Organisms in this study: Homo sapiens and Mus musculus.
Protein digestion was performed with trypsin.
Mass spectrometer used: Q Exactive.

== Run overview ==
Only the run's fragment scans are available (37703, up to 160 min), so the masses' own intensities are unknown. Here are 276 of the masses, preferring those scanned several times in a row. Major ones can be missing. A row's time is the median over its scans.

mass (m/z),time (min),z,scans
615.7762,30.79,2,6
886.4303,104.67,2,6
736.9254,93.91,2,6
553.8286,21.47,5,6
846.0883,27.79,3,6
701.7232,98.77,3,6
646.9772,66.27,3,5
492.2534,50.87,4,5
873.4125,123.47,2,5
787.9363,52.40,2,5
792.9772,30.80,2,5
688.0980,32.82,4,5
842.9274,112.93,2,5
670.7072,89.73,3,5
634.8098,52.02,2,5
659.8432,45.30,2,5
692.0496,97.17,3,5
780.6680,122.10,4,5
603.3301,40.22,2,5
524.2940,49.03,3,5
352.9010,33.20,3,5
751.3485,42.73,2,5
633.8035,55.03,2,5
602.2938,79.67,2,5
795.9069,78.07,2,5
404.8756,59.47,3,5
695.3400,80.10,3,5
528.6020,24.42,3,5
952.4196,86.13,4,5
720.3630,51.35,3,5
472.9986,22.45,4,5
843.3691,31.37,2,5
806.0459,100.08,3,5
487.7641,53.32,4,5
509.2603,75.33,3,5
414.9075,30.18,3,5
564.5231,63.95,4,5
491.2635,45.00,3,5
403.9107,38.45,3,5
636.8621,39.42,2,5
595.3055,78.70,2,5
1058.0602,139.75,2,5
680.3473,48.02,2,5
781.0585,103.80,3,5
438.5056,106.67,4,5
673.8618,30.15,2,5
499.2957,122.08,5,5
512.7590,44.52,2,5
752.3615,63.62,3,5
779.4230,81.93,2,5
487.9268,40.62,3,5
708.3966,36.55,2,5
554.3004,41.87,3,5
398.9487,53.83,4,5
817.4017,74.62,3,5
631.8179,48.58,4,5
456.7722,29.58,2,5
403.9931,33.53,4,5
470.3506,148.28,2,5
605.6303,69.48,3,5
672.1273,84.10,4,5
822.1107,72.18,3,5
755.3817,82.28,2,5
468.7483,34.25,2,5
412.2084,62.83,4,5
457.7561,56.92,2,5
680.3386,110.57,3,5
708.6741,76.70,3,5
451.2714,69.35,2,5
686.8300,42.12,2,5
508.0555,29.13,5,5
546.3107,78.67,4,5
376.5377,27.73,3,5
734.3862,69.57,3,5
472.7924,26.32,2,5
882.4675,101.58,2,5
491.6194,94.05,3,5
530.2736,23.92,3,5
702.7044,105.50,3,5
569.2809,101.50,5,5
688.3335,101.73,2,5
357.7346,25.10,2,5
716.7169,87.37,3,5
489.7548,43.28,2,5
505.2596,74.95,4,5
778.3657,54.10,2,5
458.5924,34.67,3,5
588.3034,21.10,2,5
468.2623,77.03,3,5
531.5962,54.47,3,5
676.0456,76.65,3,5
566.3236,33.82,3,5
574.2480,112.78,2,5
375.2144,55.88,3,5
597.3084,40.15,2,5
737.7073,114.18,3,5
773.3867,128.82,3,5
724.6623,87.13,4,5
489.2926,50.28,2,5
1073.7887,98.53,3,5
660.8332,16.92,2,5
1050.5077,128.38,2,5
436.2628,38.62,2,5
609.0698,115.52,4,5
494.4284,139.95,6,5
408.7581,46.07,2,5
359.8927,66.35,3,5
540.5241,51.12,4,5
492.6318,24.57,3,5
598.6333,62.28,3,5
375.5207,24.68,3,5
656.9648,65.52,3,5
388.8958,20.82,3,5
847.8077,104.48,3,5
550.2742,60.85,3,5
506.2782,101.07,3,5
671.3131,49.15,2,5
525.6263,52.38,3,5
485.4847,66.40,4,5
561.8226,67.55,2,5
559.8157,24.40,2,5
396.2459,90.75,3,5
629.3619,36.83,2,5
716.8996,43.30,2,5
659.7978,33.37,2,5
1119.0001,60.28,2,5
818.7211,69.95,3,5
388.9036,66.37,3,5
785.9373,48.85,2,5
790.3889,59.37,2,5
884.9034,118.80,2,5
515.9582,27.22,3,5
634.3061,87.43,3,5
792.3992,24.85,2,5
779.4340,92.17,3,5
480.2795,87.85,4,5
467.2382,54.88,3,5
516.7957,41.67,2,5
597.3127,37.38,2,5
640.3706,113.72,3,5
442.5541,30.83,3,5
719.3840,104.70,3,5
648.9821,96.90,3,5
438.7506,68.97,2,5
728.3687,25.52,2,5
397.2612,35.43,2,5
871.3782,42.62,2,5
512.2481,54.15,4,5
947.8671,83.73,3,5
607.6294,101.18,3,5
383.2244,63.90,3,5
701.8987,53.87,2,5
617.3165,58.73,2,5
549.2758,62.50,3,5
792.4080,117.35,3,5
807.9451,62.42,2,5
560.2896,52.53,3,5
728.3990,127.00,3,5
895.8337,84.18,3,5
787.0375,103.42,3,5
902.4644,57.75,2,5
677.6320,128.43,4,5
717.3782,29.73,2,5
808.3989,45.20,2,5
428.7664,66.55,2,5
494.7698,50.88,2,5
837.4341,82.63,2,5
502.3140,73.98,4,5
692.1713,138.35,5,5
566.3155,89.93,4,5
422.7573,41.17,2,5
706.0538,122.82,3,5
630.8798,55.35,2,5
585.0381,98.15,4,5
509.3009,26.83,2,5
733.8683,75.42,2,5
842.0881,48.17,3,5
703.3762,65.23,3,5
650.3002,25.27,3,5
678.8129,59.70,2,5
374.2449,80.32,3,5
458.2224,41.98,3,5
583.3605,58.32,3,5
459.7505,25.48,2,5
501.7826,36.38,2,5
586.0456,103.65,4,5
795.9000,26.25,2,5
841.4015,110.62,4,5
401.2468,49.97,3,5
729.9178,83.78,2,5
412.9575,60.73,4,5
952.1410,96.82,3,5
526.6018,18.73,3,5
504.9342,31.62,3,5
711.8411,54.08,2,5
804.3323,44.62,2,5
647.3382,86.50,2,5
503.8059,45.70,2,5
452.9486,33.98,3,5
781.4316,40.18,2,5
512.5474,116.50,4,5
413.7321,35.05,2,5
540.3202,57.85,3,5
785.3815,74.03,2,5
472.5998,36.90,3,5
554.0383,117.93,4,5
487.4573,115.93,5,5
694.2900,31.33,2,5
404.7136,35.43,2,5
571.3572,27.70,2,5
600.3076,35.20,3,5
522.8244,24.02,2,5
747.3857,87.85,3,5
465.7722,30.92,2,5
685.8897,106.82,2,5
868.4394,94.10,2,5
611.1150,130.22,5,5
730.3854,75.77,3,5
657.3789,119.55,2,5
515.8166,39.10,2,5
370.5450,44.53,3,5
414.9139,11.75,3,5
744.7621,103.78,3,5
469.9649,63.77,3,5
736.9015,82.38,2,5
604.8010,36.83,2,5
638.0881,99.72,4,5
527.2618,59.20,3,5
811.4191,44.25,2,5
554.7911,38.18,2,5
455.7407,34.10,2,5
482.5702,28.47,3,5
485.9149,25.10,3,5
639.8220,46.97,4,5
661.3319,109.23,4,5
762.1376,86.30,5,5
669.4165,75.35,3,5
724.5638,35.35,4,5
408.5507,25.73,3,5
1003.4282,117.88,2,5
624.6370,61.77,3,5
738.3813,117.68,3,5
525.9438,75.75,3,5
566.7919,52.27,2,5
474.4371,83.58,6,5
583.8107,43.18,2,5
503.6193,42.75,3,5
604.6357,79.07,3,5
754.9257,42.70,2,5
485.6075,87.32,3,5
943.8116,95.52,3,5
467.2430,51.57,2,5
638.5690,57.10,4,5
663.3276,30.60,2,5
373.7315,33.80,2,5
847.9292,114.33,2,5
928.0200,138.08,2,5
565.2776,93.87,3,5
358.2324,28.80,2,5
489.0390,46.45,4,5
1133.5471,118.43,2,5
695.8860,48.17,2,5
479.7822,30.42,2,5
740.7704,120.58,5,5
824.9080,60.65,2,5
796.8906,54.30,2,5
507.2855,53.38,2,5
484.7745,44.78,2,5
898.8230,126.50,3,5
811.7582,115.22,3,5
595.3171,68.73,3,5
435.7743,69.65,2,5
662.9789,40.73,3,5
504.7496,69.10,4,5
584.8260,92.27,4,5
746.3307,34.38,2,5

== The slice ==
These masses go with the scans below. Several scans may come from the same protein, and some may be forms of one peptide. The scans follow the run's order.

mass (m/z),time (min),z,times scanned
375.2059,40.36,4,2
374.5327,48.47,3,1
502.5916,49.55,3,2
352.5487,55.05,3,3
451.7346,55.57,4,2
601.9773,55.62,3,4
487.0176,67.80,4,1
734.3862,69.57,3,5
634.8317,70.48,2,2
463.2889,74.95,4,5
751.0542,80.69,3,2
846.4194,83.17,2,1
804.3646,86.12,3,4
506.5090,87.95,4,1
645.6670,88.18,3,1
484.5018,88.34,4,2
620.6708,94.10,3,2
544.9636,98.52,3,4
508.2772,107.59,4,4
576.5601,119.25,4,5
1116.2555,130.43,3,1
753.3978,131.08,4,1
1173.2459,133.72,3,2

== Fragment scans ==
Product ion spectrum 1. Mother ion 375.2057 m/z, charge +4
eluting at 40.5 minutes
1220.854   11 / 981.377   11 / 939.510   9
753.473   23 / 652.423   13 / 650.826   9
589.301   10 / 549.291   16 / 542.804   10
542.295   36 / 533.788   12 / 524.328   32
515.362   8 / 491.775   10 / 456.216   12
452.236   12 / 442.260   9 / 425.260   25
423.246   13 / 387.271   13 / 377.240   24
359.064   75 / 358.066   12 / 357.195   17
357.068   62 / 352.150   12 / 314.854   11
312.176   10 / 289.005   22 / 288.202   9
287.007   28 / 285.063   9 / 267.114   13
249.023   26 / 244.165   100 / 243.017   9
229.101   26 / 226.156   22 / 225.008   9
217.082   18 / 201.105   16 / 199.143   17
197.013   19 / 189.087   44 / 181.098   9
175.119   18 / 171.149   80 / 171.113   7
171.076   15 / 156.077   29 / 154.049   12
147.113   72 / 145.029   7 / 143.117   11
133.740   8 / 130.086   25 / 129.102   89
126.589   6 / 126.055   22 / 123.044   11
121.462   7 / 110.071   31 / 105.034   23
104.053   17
Marked peaks: 171.149 [a2], 542.295 [y9^2], 524.328 [y4], 110.071 [immonium H], 156.077 [y1], 425.260 [y3], 377.240 [y6^2], 753.473 [y6], 199.143 [b2], 652.423 [y5], 533.788 [y9-NH3^2], 312.176 [y2], 491.775 [y8^2]
Hits:
* VVSETNDTKVLRH: high
Source protein: Keratin, type I cytoskeletal 18 (KRT18, P05783) (or a close relative)

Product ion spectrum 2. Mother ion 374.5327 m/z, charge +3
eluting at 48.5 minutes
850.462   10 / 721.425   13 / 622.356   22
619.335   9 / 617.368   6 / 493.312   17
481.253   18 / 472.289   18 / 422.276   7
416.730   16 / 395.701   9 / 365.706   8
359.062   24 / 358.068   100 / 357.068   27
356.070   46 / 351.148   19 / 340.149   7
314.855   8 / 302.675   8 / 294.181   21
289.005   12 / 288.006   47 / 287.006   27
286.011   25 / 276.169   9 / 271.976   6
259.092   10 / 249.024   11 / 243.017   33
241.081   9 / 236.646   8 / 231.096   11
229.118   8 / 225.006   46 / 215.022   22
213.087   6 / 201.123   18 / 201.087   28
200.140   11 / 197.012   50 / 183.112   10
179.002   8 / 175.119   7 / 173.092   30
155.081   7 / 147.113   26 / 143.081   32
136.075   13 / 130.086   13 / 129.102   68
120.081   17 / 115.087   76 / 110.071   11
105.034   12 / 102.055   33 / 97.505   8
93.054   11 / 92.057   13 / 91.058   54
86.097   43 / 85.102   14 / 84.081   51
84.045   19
Marked peaks: 115.087 [a2], 129.102 [y1-H2O], 84.081 [immonium K-NH3], 102.055 [immonium E], 143.081 [b2], 147.113 [y1], 622.356 [y5], 294.181 [y2], 84.045 [immonium E-H2O], 481.253 [y8-H2O^2], 493.312 [y4], 120.081 [immonium F], 416.730 [y7-H2O^2], 130.086 [y1-NH3], 721.425 [y6], 850.462 [y7], 276.169 [y2-H2O], 302.675 [y5-H2O^2], 422.276 [y3]
Hits:
* AAEEVEAKFK: high
Source protein: MICOS complex subunit MIC19 (CHCHD3, Q9NX63)

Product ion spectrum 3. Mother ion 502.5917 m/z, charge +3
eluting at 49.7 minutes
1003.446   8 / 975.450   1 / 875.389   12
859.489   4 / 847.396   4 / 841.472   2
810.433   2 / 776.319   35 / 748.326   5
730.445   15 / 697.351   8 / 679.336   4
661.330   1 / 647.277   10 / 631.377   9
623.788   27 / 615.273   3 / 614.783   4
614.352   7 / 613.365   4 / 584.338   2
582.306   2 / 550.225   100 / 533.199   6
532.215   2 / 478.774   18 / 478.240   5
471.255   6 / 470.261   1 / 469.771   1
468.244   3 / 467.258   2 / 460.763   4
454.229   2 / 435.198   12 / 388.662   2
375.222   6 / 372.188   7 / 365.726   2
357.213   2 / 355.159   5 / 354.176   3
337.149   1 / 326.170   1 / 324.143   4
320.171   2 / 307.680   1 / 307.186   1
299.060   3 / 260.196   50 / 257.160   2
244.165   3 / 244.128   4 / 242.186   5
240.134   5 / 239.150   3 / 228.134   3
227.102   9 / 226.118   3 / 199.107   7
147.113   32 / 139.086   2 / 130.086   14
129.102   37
Marked peaks: 550.225 [b4], 260.196 [y2], 129.102 [y1-H2O], 776.319 [b6], 147.113 [y1], 623.788 [b10^2], 478.774 [y8^2], 730.445 [y6], 130.086 [y1-NH3], 435.198 [b3], 875.389 [b7], 647.277 [b5], 631.377 [y5], 227.102 [int(PE)], 1003.446 [b8], 697.351 [int(PEVQKD)], 199.107 [int(PE-CO)], 614.352 [y5-NH3], 372.188 [int(QKD)], 471.255 [int(VQKD)], 375.222 [y3], 533.199 [b4-NH3], 242.186 [y2-H2O], 748.326 [a6], 613.365 [y5-H2O], 859.489 [y7], 614.783 [b10-H2O^2], 324.143 [b5^2], 244.128 [int(KD)], 847.396 [a7], 615.273 [b10-NH3^2], 228.134 [int(VQ)], 257.160 [int(QK)], 388.662 [b6^2], 365.726 [y6^2], 532.215 [b4-H2O], 357.213 [y3-H2O], 841.472 [y7-H2O], 454.229 [int(PEVQ)], 320.171 [b2], 307.680 [y5-NH3^2], 307.186 [y5-H2O^2], 326.170 [int(PEV)], 470.261 [y8-NH3^2], 975.450 [a8], 469.771 [y8-H2O^2]
Hits:
* RYDDPEVQKDIK: high
Source protein: Stress-70 protein, mitochondrial (HSPA9, P38646)

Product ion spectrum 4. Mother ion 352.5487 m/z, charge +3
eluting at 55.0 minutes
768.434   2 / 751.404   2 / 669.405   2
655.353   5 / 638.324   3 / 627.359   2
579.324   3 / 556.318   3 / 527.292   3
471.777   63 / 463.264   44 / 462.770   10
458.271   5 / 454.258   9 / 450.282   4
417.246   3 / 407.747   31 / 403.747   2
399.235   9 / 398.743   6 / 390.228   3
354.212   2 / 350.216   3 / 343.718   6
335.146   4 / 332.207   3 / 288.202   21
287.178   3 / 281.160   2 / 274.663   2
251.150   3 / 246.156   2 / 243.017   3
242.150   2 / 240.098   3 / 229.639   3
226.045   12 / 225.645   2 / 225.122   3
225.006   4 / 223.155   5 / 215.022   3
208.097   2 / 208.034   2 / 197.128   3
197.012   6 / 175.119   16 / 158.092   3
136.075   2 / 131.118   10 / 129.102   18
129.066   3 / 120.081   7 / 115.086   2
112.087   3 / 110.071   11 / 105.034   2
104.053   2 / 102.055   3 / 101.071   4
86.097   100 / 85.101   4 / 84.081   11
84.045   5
Marked peaks: 86.097 [immonium L/I], 471.777 [y7^2], 463.264 [y7-NH3^2], 407.747 [y6^2], 288.202 [y2], 175.119 [y1], 462.770 [y7-H2O^2], 399.235 [y3-H2O], 343.718 [y5^2], 398.743 [y6-H2O^2], 84.045 [immonium E-H2O], 101.071 [immonium Q], 417.246 [y3], 527.292 [int(QLRE)], 158.092 [y1-NH3], 556.318 [y4-NH3], 112.087 [immonium R-NH3], 287.178 [y4^2], 225.122 [b2-NH3], 102.055 [immonium E], 669.405 [y5-NH3], 751.404 [b6-NH3], 242.150 [b2], 768.434 [b6]
Hits:
* LQQLRELR: high
Source protein: NADH dehydrogenase [ubiquinone] 1 beta subcomplex subunit 6 (NDUFB6, O95139)

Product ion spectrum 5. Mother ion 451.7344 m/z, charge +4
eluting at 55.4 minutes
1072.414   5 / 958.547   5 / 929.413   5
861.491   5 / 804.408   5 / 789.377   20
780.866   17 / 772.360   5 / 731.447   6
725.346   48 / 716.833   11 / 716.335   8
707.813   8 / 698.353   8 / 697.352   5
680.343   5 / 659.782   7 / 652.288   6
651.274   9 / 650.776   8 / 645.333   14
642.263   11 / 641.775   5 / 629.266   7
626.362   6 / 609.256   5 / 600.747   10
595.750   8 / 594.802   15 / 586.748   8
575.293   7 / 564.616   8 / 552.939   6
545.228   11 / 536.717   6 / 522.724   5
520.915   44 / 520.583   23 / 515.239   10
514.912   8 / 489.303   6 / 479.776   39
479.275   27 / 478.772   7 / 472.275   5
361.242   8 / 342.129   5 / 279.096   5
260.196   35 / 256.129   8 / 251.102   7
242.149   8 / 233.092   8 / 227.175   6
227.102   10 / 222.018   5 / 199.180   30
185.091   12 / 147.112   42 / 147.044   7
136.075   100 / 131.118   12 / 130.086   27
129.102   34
Marked peaks: 136.075 [immonium Y], 725.346 [y11^2], 147.112 [y1], 260.196 [y2], 129.102 [y1-H2O], 199.180 [a2], 130.086 [y1-NH3], 789.377 [y12^2], 780.866 [y12-NH3^2], 645.333 [y10^2], 716.833 [y11-NH3^2], 242.149 [int(LQ)], 361.242 [y3], 227.175 [b2], 489.303 [y4], 626.362 [y5], 472.275 [y4-NH3]
Hits:
* ILQC(cam)YRENTHQTLK: high
Source protein: MICOS complex subunit MIC19 (CHCHD3, Q9NX63)

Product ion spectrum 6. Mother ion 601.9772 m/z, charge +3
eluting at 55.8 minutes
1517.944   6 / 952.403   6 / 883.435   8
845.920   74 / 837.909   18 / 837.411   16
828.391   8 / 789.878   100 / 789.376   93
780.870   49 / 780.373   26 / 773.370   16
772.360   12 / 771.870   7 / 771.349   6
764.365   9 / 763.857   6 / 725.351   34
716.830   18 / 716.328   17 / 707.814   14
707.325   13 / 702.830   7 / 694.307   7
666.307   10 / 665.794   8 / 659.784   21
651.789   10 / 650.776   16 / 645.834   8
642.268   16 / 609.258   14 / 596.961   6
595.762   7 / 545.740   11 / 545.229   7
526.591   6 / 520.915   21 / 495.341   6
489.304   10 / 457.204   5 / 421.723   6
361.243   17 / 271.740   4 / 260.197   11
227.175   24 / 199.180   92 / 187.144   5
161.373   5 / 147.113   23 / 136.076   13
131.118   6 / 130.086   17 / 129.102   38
The same neutral mass as scan 5, in a different charge state and at about the same time. The peaks in common include that scan's b2, y1, y2, y3, y4, y11^2 and y12^2.
Marked peaks: 789.878 [y12^2 13C], 789.376 [y12^2], 199.180 [a2], 845.920 [y13^2], 780.870 [y12-NH3^2], 129.102 [y1-H2O], 725.351 [y11^2], 780.373 [y12-H2O^2], 227.175 [b2], 147.113 [y1], 716.830 [y11-NH3^2], 837.909 [y13-NH3^2 13C], 361.243 [y3], 130.086 [y1-NH3], 837.411 [y13-NH3^2], 136.076 [immonium Y], 260.197 [y2], 489.304 [y4], 764.365 [b12-H2O^2 13C], 526.591 [y12^3], 763.857 [b12-H2O^2]
Hits:
* ILQC(cam)YRENTHQTLK: high
Source protein: MICOS complex subunit MIC19 (CHCHD3, Q9NX63)

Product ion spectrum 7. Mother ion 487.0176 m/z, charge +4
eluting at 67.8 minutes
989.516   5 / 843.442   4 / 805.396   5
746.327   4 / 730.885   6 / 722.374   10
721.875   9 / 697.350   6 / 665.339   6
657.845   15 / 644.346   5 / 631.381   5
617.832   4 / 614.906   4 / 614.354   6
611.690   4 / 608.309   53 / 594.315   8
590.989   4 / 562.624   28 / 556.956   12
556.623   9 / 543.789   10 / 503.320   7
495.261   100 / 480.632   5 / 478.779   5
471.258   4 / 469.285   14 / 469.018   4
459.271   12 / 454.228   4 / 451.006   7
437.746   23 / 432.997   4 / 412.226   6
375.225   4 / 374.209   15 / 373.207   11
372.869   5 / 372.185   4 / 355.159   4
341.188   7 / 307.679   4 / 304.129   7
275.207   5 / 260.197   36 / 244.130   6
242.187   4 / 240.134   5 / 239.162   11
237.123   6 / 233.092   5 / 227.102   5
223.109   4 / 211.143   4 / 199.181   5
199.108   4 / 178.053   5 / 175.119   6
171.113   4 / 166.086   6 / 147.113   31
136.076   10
Relative to scan 3, the neutral mass is about 439.29 Da heavier. The peaks in common include scan 3's y1, y2, y3, y5 and y8^2. Moved by the same mass, divided by the ion's charge: that scan's b4 to 989.516 (b8 here), b5^2 to 543.789 (b9^2 here), b6^2 to 608.309 (b10^2 here), b10^2 to 843.442 (b14^2 here).
Marked peaks: 495.261 [b8^2], 608.309 [b10^2], 260.197 [y2], 147.113 [y1], 562.624 [b14^3], 437.746 [b7^2], 657.845 [b11^2], 136.076 [immonium Y], 543.789 [b9^2], 722.374 [b12^2 13C], 721.875 [b12^2], 503.320 [y4], 697.350 [int(PEVQKD)], 614.354 [y5-NH3], 244.130 [int(KD)], 631.381 [y5], 478.779 [y8^2], 227.102 [int(PE)], 199.181 [a2], 989.516 [b8], 471.258 [int(VQKD)], 171.113 [int(IG)], 375.225 [y3], 242.187 [y2-H2O], 199.108 [int(PE-CO)], 843.442 [b14^2], 454.228 [int(PEVQ)], 307.679 [y5-NH3^2]
Hits:
* LIGRRYDDPEVQKDIK: high
Source protein: Stress-70 protein, mitochondrial (HSPA9, P38646)

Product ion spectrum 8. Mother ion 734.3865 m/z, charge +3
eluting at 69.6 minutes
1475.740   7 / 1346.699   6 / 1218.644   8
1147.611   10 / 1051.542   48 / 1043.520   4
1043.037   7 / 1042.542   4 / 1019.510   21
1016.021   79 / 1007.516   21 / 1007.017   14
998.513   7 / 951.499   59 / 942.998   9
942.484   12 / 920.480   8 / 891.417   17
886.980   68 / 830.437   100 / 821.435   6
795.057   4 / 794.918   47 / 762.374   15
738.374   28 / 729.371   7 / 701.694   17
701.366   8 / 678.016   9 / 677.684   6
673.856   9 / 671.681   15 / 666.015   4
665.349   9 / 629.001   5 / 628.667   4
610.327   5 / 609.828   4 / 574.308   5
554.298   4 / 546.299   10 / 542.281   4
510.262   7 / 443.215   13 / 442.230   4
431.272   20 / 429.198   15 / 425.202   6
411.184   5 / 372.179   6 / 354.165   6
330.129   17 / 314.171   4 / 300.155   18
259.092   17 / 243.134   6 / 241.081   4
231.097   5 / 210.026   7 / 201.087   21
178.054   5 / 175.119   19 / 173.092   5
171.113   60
Marked peaks: 830.437 [y14^2], 1016.021 [y17^2], 886.980 [y15^2], 171.113 [b2], 951.499 [y16^2], 1051.542 [y18^2], 794.918 [y13^2], 738.374 [y12^2], 1007.516 [y17-NH3^2], 1019.510 [y8], 201.087 [int(AE)], 431.272 [y3], 175.119 [y1], 300.155 [b3], 891.417 [y7], 259.092 [int(EE)], 330.129 [int(AEE)], 429.198 [b4], 762.374 [y6], 1007.017 [y17-H2O^2], 443.215 [int(AEEL)], 1147.611 [y9], 546.299 [y4], 678.016 [y17^3 13C], 673.856 [y11^2], 1218.644 [y10], 701.366 [y18^3], 1043.037 [y18-H2O^2 13C], 729.371 [y12-H2O^2], 1475.740 [y12], 510.262 [y8^2], 354.165 [int(EEL-H2O)], 677.684 [y17^3], 243.134 [int(EL)], 372.179 [int(EEL)], 1346.699 [y11], 821.435 [y14-H2O^2], 610.327 [y10^2 13C], 173.092 [int(AE-CO)], 574.308 [y9^2], 231.097 [int(EE-CO)], 411.184 [b4-H2O], 1042.542 [y18-H2O^2], 542.281 [b5], 314.171 [int(ELA)], 241.081 [int(EE-H2O)], 609.828 [y10^2], 442.230 [int(ALEQ)]
Hits:
* VAEELALEQAKKESEDQKR: high
Source protein: MICOS complex subunit MIC19 (CHCHD3, Q9NX63)

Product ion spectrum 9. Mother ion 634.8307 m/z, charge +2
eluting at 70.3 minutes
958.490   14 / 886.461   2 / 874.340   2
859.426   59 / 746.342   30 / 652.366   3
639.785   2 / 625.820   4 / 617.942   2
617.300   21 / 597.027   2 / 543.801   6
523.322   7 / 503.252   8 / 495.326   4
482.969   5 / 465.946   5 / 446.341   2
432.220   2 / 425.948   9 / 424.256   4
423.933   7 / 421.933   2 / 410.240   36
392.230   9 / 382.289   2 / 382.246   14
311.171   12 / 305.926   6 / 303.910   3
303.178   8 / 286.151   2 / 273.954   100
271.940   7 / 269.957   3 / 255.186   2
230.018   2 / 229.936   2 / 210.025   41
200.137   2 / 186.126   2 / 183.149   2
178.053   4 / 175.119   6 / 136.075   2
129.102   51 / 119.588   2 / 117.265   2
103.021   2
Marked peaks: 859.426 [y8], 410.240 [b4], 746.342 [y7], 617.300 [y6], 958.490 [y9], 382.246 [a4], 311.171 [b3], 392.230 [b4-H2O], 503.252 [y5], 303.178 [y3], 523.322 [b5], 543.801 [y10^2], 175.119 [y1], 495.326 [a5], 652.366 [b6], 432.220 [y4], 200.137 [int(AK)], 286.151 [y3-NH3]
Hits:
* (pyro)-QAKVLENAEGAR: high
Source protein: Stress-70 protein, mitochondrial (HSPA9, P38646)

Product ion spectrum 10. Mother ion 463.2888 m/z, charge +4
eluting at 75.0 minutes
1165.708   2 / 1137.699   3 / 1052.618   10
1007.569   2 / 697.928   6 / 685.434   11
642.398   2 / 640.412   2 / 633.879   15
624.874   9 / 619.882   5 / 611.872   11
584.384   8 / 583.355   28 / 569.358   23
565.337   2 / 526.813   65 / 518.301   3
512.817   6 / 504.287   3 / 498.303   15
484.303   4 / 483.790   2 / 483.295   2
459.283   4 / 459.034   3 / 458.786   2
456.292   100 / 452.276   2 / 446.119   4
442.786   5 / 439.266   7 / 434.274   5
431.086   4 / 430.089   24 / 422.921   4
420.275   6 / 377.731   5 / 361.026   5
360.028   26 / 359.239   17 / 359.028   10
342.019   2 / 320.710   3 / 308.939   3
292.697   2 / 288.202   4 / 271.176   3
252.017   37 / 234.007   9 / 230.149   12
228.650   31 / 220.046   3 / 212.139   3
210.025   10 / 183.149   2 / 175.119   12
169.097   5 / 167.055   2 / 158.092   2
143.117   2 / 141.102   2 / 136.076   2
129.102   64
Marked peaks: nothing assigned
Hits: unassigned

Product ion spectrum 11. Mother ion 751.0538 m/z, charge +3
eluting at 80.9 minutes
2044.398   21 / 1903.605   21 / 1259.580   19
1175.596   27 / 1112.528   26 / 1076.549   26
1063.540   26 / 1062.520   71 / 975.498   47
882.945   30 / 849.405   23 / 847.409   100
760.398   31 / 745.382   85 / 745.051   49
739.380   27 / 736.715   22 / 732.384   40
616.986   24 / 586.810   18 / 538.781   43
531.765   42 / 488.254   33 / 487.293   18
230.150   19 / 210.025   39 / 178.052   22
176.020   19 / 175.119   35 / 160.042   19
Marked peaks: 847.409 [y7], 745.382 [prec-NH3^3], 1062.520 [b9], 745.051 [prec-H2O^3], 975.498 [y8], 538.781 [y9^2], 531.765 [b9^2], 732.384 [y6], 175.119 [y1], 488.254 [y8^2], 760.398 [b13^2], 882.945 [b15^2], 1175.596 [b10], 1076.549 [y9], 230.150 [int(TK)], 586.810 [y10-NH3^2], 487.293 [y4]
Hits:
* EFKRETGVDLTKDNMALQR: fairly high
Source protein: Stress-70 protein, mitochondrial (HSPA9, P38646)

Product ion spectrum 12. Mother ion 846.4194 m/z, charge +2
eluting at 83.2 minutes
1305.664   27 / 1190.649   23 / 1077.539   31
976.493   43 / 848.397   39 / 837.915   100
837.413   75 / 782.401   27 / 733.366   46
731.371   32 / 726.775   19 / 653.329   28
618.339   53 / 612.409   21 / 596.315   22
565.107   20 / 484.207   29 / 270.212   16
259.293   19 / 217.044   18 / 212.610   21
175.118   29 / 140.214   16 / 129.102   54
Marked peaks: 837.915 [prec-NH3^2], 837.413 [prec-H2O^2], 618.339 [y5], 733.366 [y6], 976.493 [y8], 848.397 [y7], 731.371 [y13^2], 1077.539 [y9], 175.118 [y1], 484.207 [b5-H2O], 653.329 [y11^2], 1305.664 [y11]
Hits:
* ETGVDLTKDN(deam)MALQR: high
Source protein: Stress-70 protein, mitochondrial (HSPA9, P38646)

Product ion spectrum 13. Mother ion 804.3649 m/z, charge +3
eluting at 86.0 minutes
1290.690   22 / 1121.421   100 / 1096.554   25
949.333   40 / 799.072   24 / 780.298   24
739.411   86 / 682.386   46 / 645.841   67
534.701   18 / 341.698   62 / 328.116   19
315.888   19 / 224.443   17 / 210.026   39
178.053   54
Marked peaks: 1121.421 [b10], 739.411 [y7], 645.841 [y12^2], 341.698 [y6^2], 682.386 [y6], 1096.554 [y10], 780.298 [b14^2], 1290.690 [y12]
Hits:
* TAGEDC(cam)RSEDPPDELGPPLAER: low
Source protein: GrpE protein homolog 2, mitochondrial (GRPEL2, Q8TAA5), if the peptide is right

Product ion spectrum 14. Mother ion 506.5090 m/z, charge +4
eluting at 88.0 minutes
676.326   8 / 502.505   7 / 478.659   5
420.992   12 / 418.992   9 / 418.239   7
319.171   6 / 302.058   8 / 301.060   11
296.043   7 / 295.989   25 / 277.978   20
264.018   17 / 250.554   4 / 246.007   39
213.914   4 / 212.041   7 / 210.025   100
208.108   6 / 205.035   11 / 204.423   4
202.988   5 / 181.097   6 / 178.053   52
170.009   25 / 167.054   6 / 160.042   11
Marked peaks: 676.326 [y6], 418.239 [y4], 319.171 [y3], 208.108 [b2-H2O]
Hits:
* QPEPTKFDYLKEEVGSR: low
Source protein: Arginine-hydroxylase NDUFAF5, mitochondrial (NDUFAF5, Q5TEU4), if the peptide is right

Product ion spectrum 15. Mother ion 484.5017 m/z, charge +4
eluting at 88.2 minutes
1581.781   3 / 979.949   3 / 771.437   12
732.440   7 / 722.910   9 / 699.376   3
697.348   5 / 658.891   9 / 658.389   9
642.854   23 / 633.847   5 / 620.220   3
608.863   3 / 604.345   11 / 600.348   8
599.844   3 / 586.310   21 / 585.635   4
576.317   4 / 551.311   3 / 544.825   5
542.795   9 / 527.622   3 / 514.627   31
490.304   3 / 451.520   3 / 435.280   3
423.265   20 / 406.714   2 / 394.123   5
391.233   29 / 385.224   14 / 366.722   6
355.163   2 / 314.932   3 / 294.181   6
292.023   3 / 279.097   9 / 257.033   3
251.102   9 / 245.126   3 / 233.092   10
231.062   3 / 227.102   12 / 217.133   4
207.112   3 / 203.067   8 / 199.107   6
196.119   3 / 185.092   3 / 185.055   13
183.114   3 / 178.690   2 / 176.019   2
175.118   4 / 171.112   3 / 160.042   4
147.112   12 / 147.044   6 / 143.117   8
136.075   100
Marked peaks: 136.075 [immonium Y], 514.627 [y13^3], 391.233 [y3], 423.265 [y7^2], 771.437 [y13^2], 147.112 [y1], 227.102 [int(PE)], 604.345 [y5], 722.910 [y12^2], 251.102 [a2], 279.097 [b2], 658.891 [y11^2 13C], 658.389 [y11^2], 203.067 [int(DD-CO)], 732.440 [y6], 294.181 [y2], 366.722 [y6^2], 199.107 [int(PE-CO)], 394.123 [b3], 697.348 [int(PEVQKD)], 544.825 [y9^2], 217.133 [int(PF-CO)], 245.126 [int(PF)], 231.062 [int(DD)], 599.844 [y10-H2O^2], 620.220 [b5], 196.119 [y3^2], 490.304 [y4]
Hits:
* YDDPEVQKDIKNVPFK: high
Source protein: Stress-70 protein, mitochondrial (HSPA9, P38646)

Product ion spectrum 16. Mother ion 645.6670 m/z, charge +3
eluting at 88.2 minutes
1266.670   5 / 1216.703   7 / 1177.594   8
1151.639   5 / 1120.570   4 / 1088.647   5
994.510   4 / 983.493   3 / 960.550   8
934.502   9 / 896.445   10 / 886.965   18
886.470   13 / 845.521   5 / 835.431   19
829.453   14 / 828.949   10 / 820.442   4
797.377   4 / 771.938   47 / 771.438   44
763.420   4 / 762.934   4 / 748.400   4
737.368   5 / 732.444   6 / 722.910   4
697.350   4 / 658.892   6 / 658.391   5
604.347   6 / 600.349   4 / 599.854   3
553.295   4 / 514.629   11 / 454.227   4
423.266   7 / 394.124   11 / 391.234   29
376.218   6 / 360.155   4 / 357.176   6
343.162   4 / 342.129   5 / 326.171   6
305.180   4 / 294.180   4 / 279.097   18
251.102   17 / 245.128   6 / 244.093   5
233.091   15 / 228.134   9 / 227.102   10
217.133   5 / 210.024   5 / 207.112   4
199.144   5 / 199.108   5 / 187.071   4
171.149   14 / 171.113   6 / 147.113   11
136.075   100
The same neutral mass as scan 15, at another charge and at about the same time. The peaks in common include that scan's y3, y5, y6, y7^2, y11^2, y12^2, y13^2 and y13^3.
Marked peaks: 136.075 [immonium Y], 771.938 [y13^2 13C], 771.438 [y13^2], 391.234 [y3], 279.097 [b2], 886.965 [y15^2 13C], 251.102 [a2], 829.453 [y14^2 13C], 886.470 [y15^2], 147.113 [y1], 514.629 [y13^3], 394.124 [b3], 227.102 [int(PE)], 828.949 [y14^2], 228.134 [int(VQ)], 960.550 [y8], 1216.703 [y10], 423.266 [y7^2], 658.892 [y11^2 13C], 357.176 [int(EVQ)], 604.347 [y5], 732.444 [y6], 245.128 [int(PF)], 326.171 [int(PEV)], 658.391 [y11^2], 845.521 [y7], 1088.647 [y9], 217.133 [int(PF-CO)], 199.108 [int(PE-CO)], 342.129 [int(DPE)], 697.350 [int(PEVQKD)], 722.910 [y12^2], 294.180 [y2], 600.349 [y10-NH3^2], 454.227 [int(PEVQ)], 820.442 [y14-NH3^2], 599.854 [y10-H2O^2]
Hits:
* YDDPEVQKDIKNVPFK: high
Source protein: Stress-70 protein, mitochondrial (HSPA9, P38646)

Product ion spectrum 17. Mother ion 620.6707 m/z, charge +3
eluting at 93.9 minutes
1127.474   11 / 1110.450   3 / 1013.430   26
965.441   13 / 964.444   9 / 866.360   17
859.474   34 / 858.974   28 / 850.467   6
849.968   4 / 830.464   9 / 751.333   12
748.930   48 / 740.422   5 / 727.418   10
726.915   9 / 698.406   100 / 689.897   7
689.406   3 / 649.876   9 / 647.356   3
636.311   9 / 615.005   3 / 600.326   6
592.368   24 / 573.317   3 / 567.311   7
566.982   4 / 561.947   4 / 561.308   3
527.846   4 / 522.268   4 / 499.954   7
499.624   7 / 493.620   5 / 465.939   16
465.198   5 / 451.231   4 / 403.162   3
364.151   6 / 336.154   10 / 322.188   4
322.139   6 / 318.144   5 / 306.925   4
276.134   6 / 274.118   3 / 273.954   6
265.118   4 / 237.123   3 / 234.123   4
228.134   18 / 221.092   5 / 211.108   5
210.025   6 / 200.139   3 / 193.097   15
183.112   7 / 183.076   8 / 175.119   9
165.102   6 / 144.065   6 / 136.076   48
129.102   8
Marked peaks: 698.406 [y11^2], 136.076 [immonium Y], 748.930 [y12^2], 859.474 [y14^2 13C], 858.974 [y14^2], 592.368 [y9^2], 193.097 [int(GY-CO)], 336.154 [a3], 830.464 [y13^2], 649.876 [y10^2], 175.119 [y1], 183.076 [b2-H2O], 499.954 [y12^3 13C], 689.897 [y11-NH3^2], 499.624 [y12^3], 322.139 [int(GYT)], 850.467 [y14-NH3^2], 364.151 [b3], 144.065 [b1], 740.422 [y12-NH3^2], 465.198 [b4], 221.092 [int(GY)], 527.846 [y8^2], 849.968 [y14-H2O^2], 265.118 [int(YT)], 689.406 [y11-H2O^2], 237.123 [int(YT-CO)]
Hits:
* (ac)-TGYTPDEKLRLQQLR: high
Source protein: NADH dehydrogenase [ubiquinone] 1 beta subcomplex subunit 6 (NDUFB6, O95139)

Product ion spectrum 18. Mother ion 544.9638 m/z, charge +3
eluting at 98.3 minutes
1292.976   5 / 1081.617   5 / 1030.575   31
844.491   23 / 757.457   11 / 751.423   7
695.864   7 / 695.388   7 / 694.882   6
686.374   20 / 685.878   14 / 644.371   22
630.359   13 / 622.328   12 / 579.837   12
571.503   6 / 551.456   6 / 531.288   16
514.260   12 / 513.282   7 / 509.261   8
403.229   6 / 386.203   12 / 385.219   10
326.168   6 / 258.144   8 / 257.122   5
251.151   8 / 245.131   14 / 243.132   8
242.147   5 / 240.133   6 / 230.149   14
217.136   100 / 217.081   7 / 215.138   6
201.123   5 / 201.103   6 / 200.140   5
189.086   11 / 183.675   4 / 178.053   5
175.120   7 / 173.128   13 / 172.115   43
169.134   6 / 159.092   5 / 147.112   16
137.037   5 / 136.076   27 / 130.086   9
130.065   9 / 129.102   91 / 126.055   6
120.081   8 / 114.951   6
Marked peaks: 217.136 [a2], 129.102 [y1-H2O], 1030.575 [y8], 844.491 [y7], 644.371 [y5], 686.374 [y11-NH3^2], 531.288 [y4], 147.112 [y1], 230.149 [int(TK)], 685.878 [y11-H2O^2], 245.131 [b2], 173.128 [int(SL-CO)], 630.359 [y10^2], 579.837 [y9^2], 386.203 [y3-NH3], 514.260 [y4-NH3], 757.457 [y6], 385.219 [y3-H2O], 130.086 [y1-NH3], 258.144 [y2-NH3], 243.132 [int(LE)], 751.423 [y12^2], 695.388 [y11^2 13C], 513.282 [y4-H2O], 403.229 [y3], 694.882 [y11^2], 215.138 [int(LE-CO)], 257.122 [int(QQ)], 159.092 [immonium W], 201.123 [int(SL)]
Hits:
* MLETKWSLLQQQK: high
Source protein: Keratin, type II cytoskeletal 8 (KRT8, P05787) (or a close relative)

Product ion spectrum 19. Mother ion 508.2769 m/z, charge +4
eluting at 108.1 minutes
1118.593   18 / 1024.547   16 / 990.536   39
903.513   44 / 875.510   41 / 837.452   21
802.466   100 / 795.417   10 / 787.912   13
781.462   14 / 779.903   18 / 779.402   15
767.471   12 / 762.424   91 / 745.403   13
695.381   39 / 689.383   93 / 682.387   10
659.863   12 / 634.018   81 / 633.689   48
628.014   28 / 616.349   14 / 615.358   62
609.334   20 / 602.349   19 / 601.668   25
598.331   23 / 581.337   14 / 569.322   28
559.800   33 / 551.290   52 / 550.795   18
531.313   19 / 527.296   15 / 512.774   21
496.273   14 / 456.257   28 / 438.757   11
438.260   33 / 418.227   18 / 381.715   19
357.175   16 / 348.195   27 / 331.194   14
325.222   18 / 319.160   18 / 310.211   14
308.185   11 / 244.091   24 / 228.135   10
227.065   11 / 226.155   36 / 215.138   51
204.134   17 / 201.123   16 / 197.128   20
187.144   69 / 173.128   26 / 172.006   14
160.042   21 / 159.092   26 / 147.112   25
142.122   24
Marked peaks: 762.424 [y7], 634.018 [y17^3 13C], 615.358 [y6], 551.290 [y10-NH3^2], 633.689 [y17^3], 875.510 [y8], 990.536 [y9], 438.260 [y8^2], 559.800 [y10^2], 456.257 [b4], 147.112 [y1], 598.331 [y6-NH3], 837.452 [y15^2], 609.334 [y11^2], 381.715 [y7^2], 550.795 [y10-H2O^2], 325.222 [int(PKV)], 1118.593 [y10], 779.903 [y14-NH3^2 13C], 357.175 [int(QDL)], 779.402 [y14-NH3^2], 581.337 [int(PKVQQ)], 331.194 [y3], 745.403 [y7-NH3], 787.912 [y14^2], 659.863 [y12^2], 308.185 [y6^2], 795.417 [b7-H2O], 682.387 [int(PKVQQT)]
Hits:
* MPKVQQTVQDLFGRAPSK: high
Source protein: Stress-70 protein, mitochondrial (HSPA9, P38646)
Likely interfering peptide: LTLSALVDGK/2 at m/z 508.80, with 204.134 [y2], 215.138 [b2], 319.160 [y3], 418.227 [y4], 531.313 [y5], 602.349 [y6], 689.383 [y7], 802.466 [y8], 903.513 [y9]

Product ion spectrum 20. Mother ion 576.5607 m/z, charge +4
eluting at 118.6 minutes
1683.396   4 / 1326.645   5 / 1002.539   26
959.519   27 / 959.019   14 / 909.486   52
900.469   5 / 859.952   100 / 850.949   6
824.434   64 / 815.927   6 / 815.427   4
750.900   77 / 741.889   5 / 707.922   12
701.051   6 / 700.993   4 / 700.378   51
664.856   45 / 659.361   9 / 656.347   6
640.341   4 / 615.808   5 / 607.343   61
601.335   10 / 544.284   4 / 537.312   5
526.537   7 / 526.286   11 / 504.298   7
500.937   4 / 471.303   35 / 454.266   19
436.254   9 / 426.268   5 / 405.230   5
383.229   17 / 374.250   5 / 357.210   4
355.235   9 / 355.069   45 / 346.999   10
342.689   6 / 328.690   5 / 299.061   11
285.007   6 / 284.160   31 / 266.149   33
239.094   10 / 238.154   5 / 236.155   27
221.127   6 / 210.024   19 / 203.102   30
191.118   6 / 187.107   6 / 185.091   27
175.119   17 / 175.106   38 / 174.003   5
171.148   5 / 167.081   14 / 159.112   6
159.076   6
Marked peaks: 859.952 [y16^2], 750.900 [y14^2], 824.434 [y15^2], 607.343 [y11^2], 909.486 [y17^2], 700.378 [y13^2], 664.856 [y12^2], 175.106 [a2], 471.303 [y4], 266.149 [int(PSV-H2O)], 284.160 [int(PSV)], 203.102 [b2], 236.155 [y4^2], 959.519 [y18^2 13C], 185.091 [b2-H2O], 1002.539 [y19^2], 454.266 [int(PSVVA)], 383.229 [int(PSVV)], 175.119 [y1], 959.019 [y18^2], 601.335 [int(PSVVAF)], 659.361 [y6], 850.949 [y16-H2O^2], 656.347 [y12-NH3^2], 159.112 [int(SV-CO)], 187.107 [int(SV)], 815.927 [y15-NH3^2], 374.250 [y3], 741.889 [y14-H2O^2], 405.230 [y11^3], 815.427 [y15-H2O^2], 357.210 [int(SVVA)], 500.937 [y14^3]
Hits:
* TTPSVVAFTADGERLVGMPAKR: high
Source protein: Stress-70 protein, mitochondrial (HSPA9, P38646)

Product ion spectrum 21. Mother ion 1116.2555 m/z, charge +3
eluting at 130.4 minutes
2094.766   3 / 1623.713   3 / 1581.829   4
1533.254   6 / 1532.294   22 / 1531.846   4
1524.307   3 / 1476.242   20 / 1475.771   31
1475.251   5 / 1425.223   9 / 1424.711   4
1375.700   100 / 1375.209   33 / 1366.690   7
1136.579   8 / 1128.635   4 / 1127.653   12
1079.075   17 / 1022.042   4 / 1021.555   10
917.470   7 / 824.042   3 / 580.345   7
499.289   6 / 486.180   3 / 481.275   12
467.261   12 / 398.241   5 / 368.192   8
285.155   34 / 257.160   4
Marked peaks: 1375.700 [y25^2 13C], 285.155 [b3], 1375.209 [y25^2], 1079.075 [y20^2], 481.275 [b5-H2O], 1127.653 [y11], 1021.555 [y19^2], 1425.223 [y26^2 13C], 580.345 [b6-H2O], 1366.690 [y25-NH3^2], 499.289 [b5], 398.241 [b4], 1475.251 [y27^2], 1424.711 [y26^2], 257.160 [a3]
Hits:
* NAVITVPAYFNDSQRQATKDAGQISGLNVLR: low
Source protein: Stress-70 protein, mitochondrial (HSPA9, P38646), if the peptide is right

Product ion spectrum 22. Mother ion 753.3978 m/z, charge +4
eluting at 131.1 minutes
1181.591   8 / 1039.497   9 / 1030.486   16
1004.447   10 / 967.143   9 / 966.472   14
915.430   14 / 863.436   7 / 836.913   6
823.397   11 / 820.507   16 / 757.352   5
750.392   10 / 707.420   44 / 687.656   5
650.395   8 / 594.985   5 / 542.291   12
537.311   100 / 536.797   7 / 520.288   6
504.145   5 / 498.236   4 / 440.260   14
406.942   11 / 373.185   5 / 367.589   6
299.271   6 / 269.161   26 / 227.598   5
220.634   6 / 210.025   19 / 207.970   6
Marked peaks: 537.311 [y5], 707.420 [y7], 269.161 [y5^2], 1030.486 [b19-H2O^2], 820.507 [y8], 440.260 [y4], 915.430 [b17^2], 1004.447 [b9], 1039.497 [b19^2], 650.395 [y6], 520.288 [y5-NH3], 220.634 [y4^2], 757.352 [b14-H2O^2]
Hits:
* VCQGEREMAGDNKLLGQFTLIGIPPAPR: fairly high
Source protein: Stress-70 protein, mitochondrial (HSPA9, P38646)

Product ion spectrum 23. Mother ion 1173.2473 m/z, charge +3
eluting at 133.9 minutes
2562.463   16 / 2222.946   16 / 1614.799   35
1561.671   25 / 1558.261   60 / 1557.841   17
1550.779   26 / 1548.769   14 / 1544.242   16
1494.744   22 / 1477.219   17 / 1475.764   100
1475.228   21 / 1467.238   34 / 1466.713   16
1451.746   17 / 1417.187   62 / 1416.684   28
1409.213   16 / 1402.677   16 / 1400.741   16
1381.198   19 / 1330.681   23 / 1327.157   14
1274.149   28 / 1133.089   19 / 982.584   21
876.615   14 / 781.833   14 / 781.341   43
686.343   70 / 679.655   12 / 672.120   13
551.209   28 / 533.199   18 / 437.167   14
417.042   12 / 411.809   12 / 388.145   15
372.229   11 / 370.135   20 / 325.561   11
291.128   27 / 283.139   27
Marked peaks: nothing assigned
Hits: no reliable match

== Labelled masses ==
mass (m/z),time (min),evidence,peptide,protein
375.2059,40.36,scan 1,VVSETNDTKVLRH,KRT18 (or a close relative)
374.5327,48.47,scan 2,AAEEVEAKFK,CHCHD3
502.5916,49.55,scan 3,RYDDPEVQKDIK,HSPA9
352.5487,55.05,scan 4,LQQLRELR,NDUFB6
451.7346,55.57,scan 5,ILQC(cam)YRENTHQTLK,CHCHD3
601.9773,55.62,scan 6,ILQC(cam)YRENTHQTLK,CHCHD3
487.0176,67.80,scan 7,LIGRRYDDPEVQKDIK,HSPA9
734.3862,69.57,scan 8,VAEELALEQAKKESEDQKR,CHCHD3
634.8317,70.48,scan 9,(pyro)-QAKVLENAEGAR,HSPA9
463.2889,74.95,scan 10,no label,-
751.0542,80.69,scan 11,EFKRETGVDLTKDNMALQR,HSPA9
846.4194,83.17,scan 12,ETGVDLTKDN(deam)MALQR,HSPA9
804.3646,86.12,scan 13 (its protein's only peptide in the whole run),TAGEDC(cam)RSEDPPDELGPPLAER (uncertain),"GRPEL2, if the peptide is right (rests on one peptide)"
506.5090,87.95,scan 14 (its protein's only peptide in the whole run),QPEPTKFDYLKEEVGSR (uncertain),"NDUFAF5, if the peptide is right (rests on one peptide)"
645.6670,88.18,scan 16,YDDPEVQKDIKNVPFK,HSPA9
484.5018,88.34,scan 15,YDDPEVQKDIKNVPFK,HSPA9
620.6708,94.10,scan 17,(ac)-TGYTPDEKLRLQQLR,NDUFB6
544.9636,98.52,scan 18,MLETKWSLLQQQK,KRT8 (or a close relative)
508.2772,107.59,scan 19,MPKVQQTVQDLFGRAPSK,HSPA9
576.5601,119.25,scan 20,TTPSVVAFTADGERLVGMPAKR,HSPA9
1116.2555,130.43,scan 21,NAVITVPAYFNDSQRQATKDAGQISGLNVLR (uncertain),"HSPA9, if the peptide is right"
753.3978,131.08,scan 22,VCQGEREMAGDNKLLGQFTLIGIPPAPR,HSPA9
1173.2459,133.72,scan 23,no label,-

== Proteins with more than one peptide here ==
- Scans 2, 5, 6 and 8: 3 peptides of MICOS complex subunit MIC19 (CHCHD3, Q9NX63). These scans cover residues 66-84, 166-175 and 190-203 of its 227 residues.
- Scans 3, 7, 9, 11, 12, 15, 16, 19, 20 and 22: 9 peptides of Stress-70 protein, mitochondrial (HSPA9, P38646). These scans cover residues 74-107, 123-143, 289-307, 392-409 and 486-513 of its 679 residues. Scan 21 may belong here too.
- Scans 4 and 17: 2 peptides of NADH dehydrogenase [ubiquinone] 1 beta subcomplex subunit 6 (NDUFB6, O95139). These scans cover residues 2-19 of its 128 residues.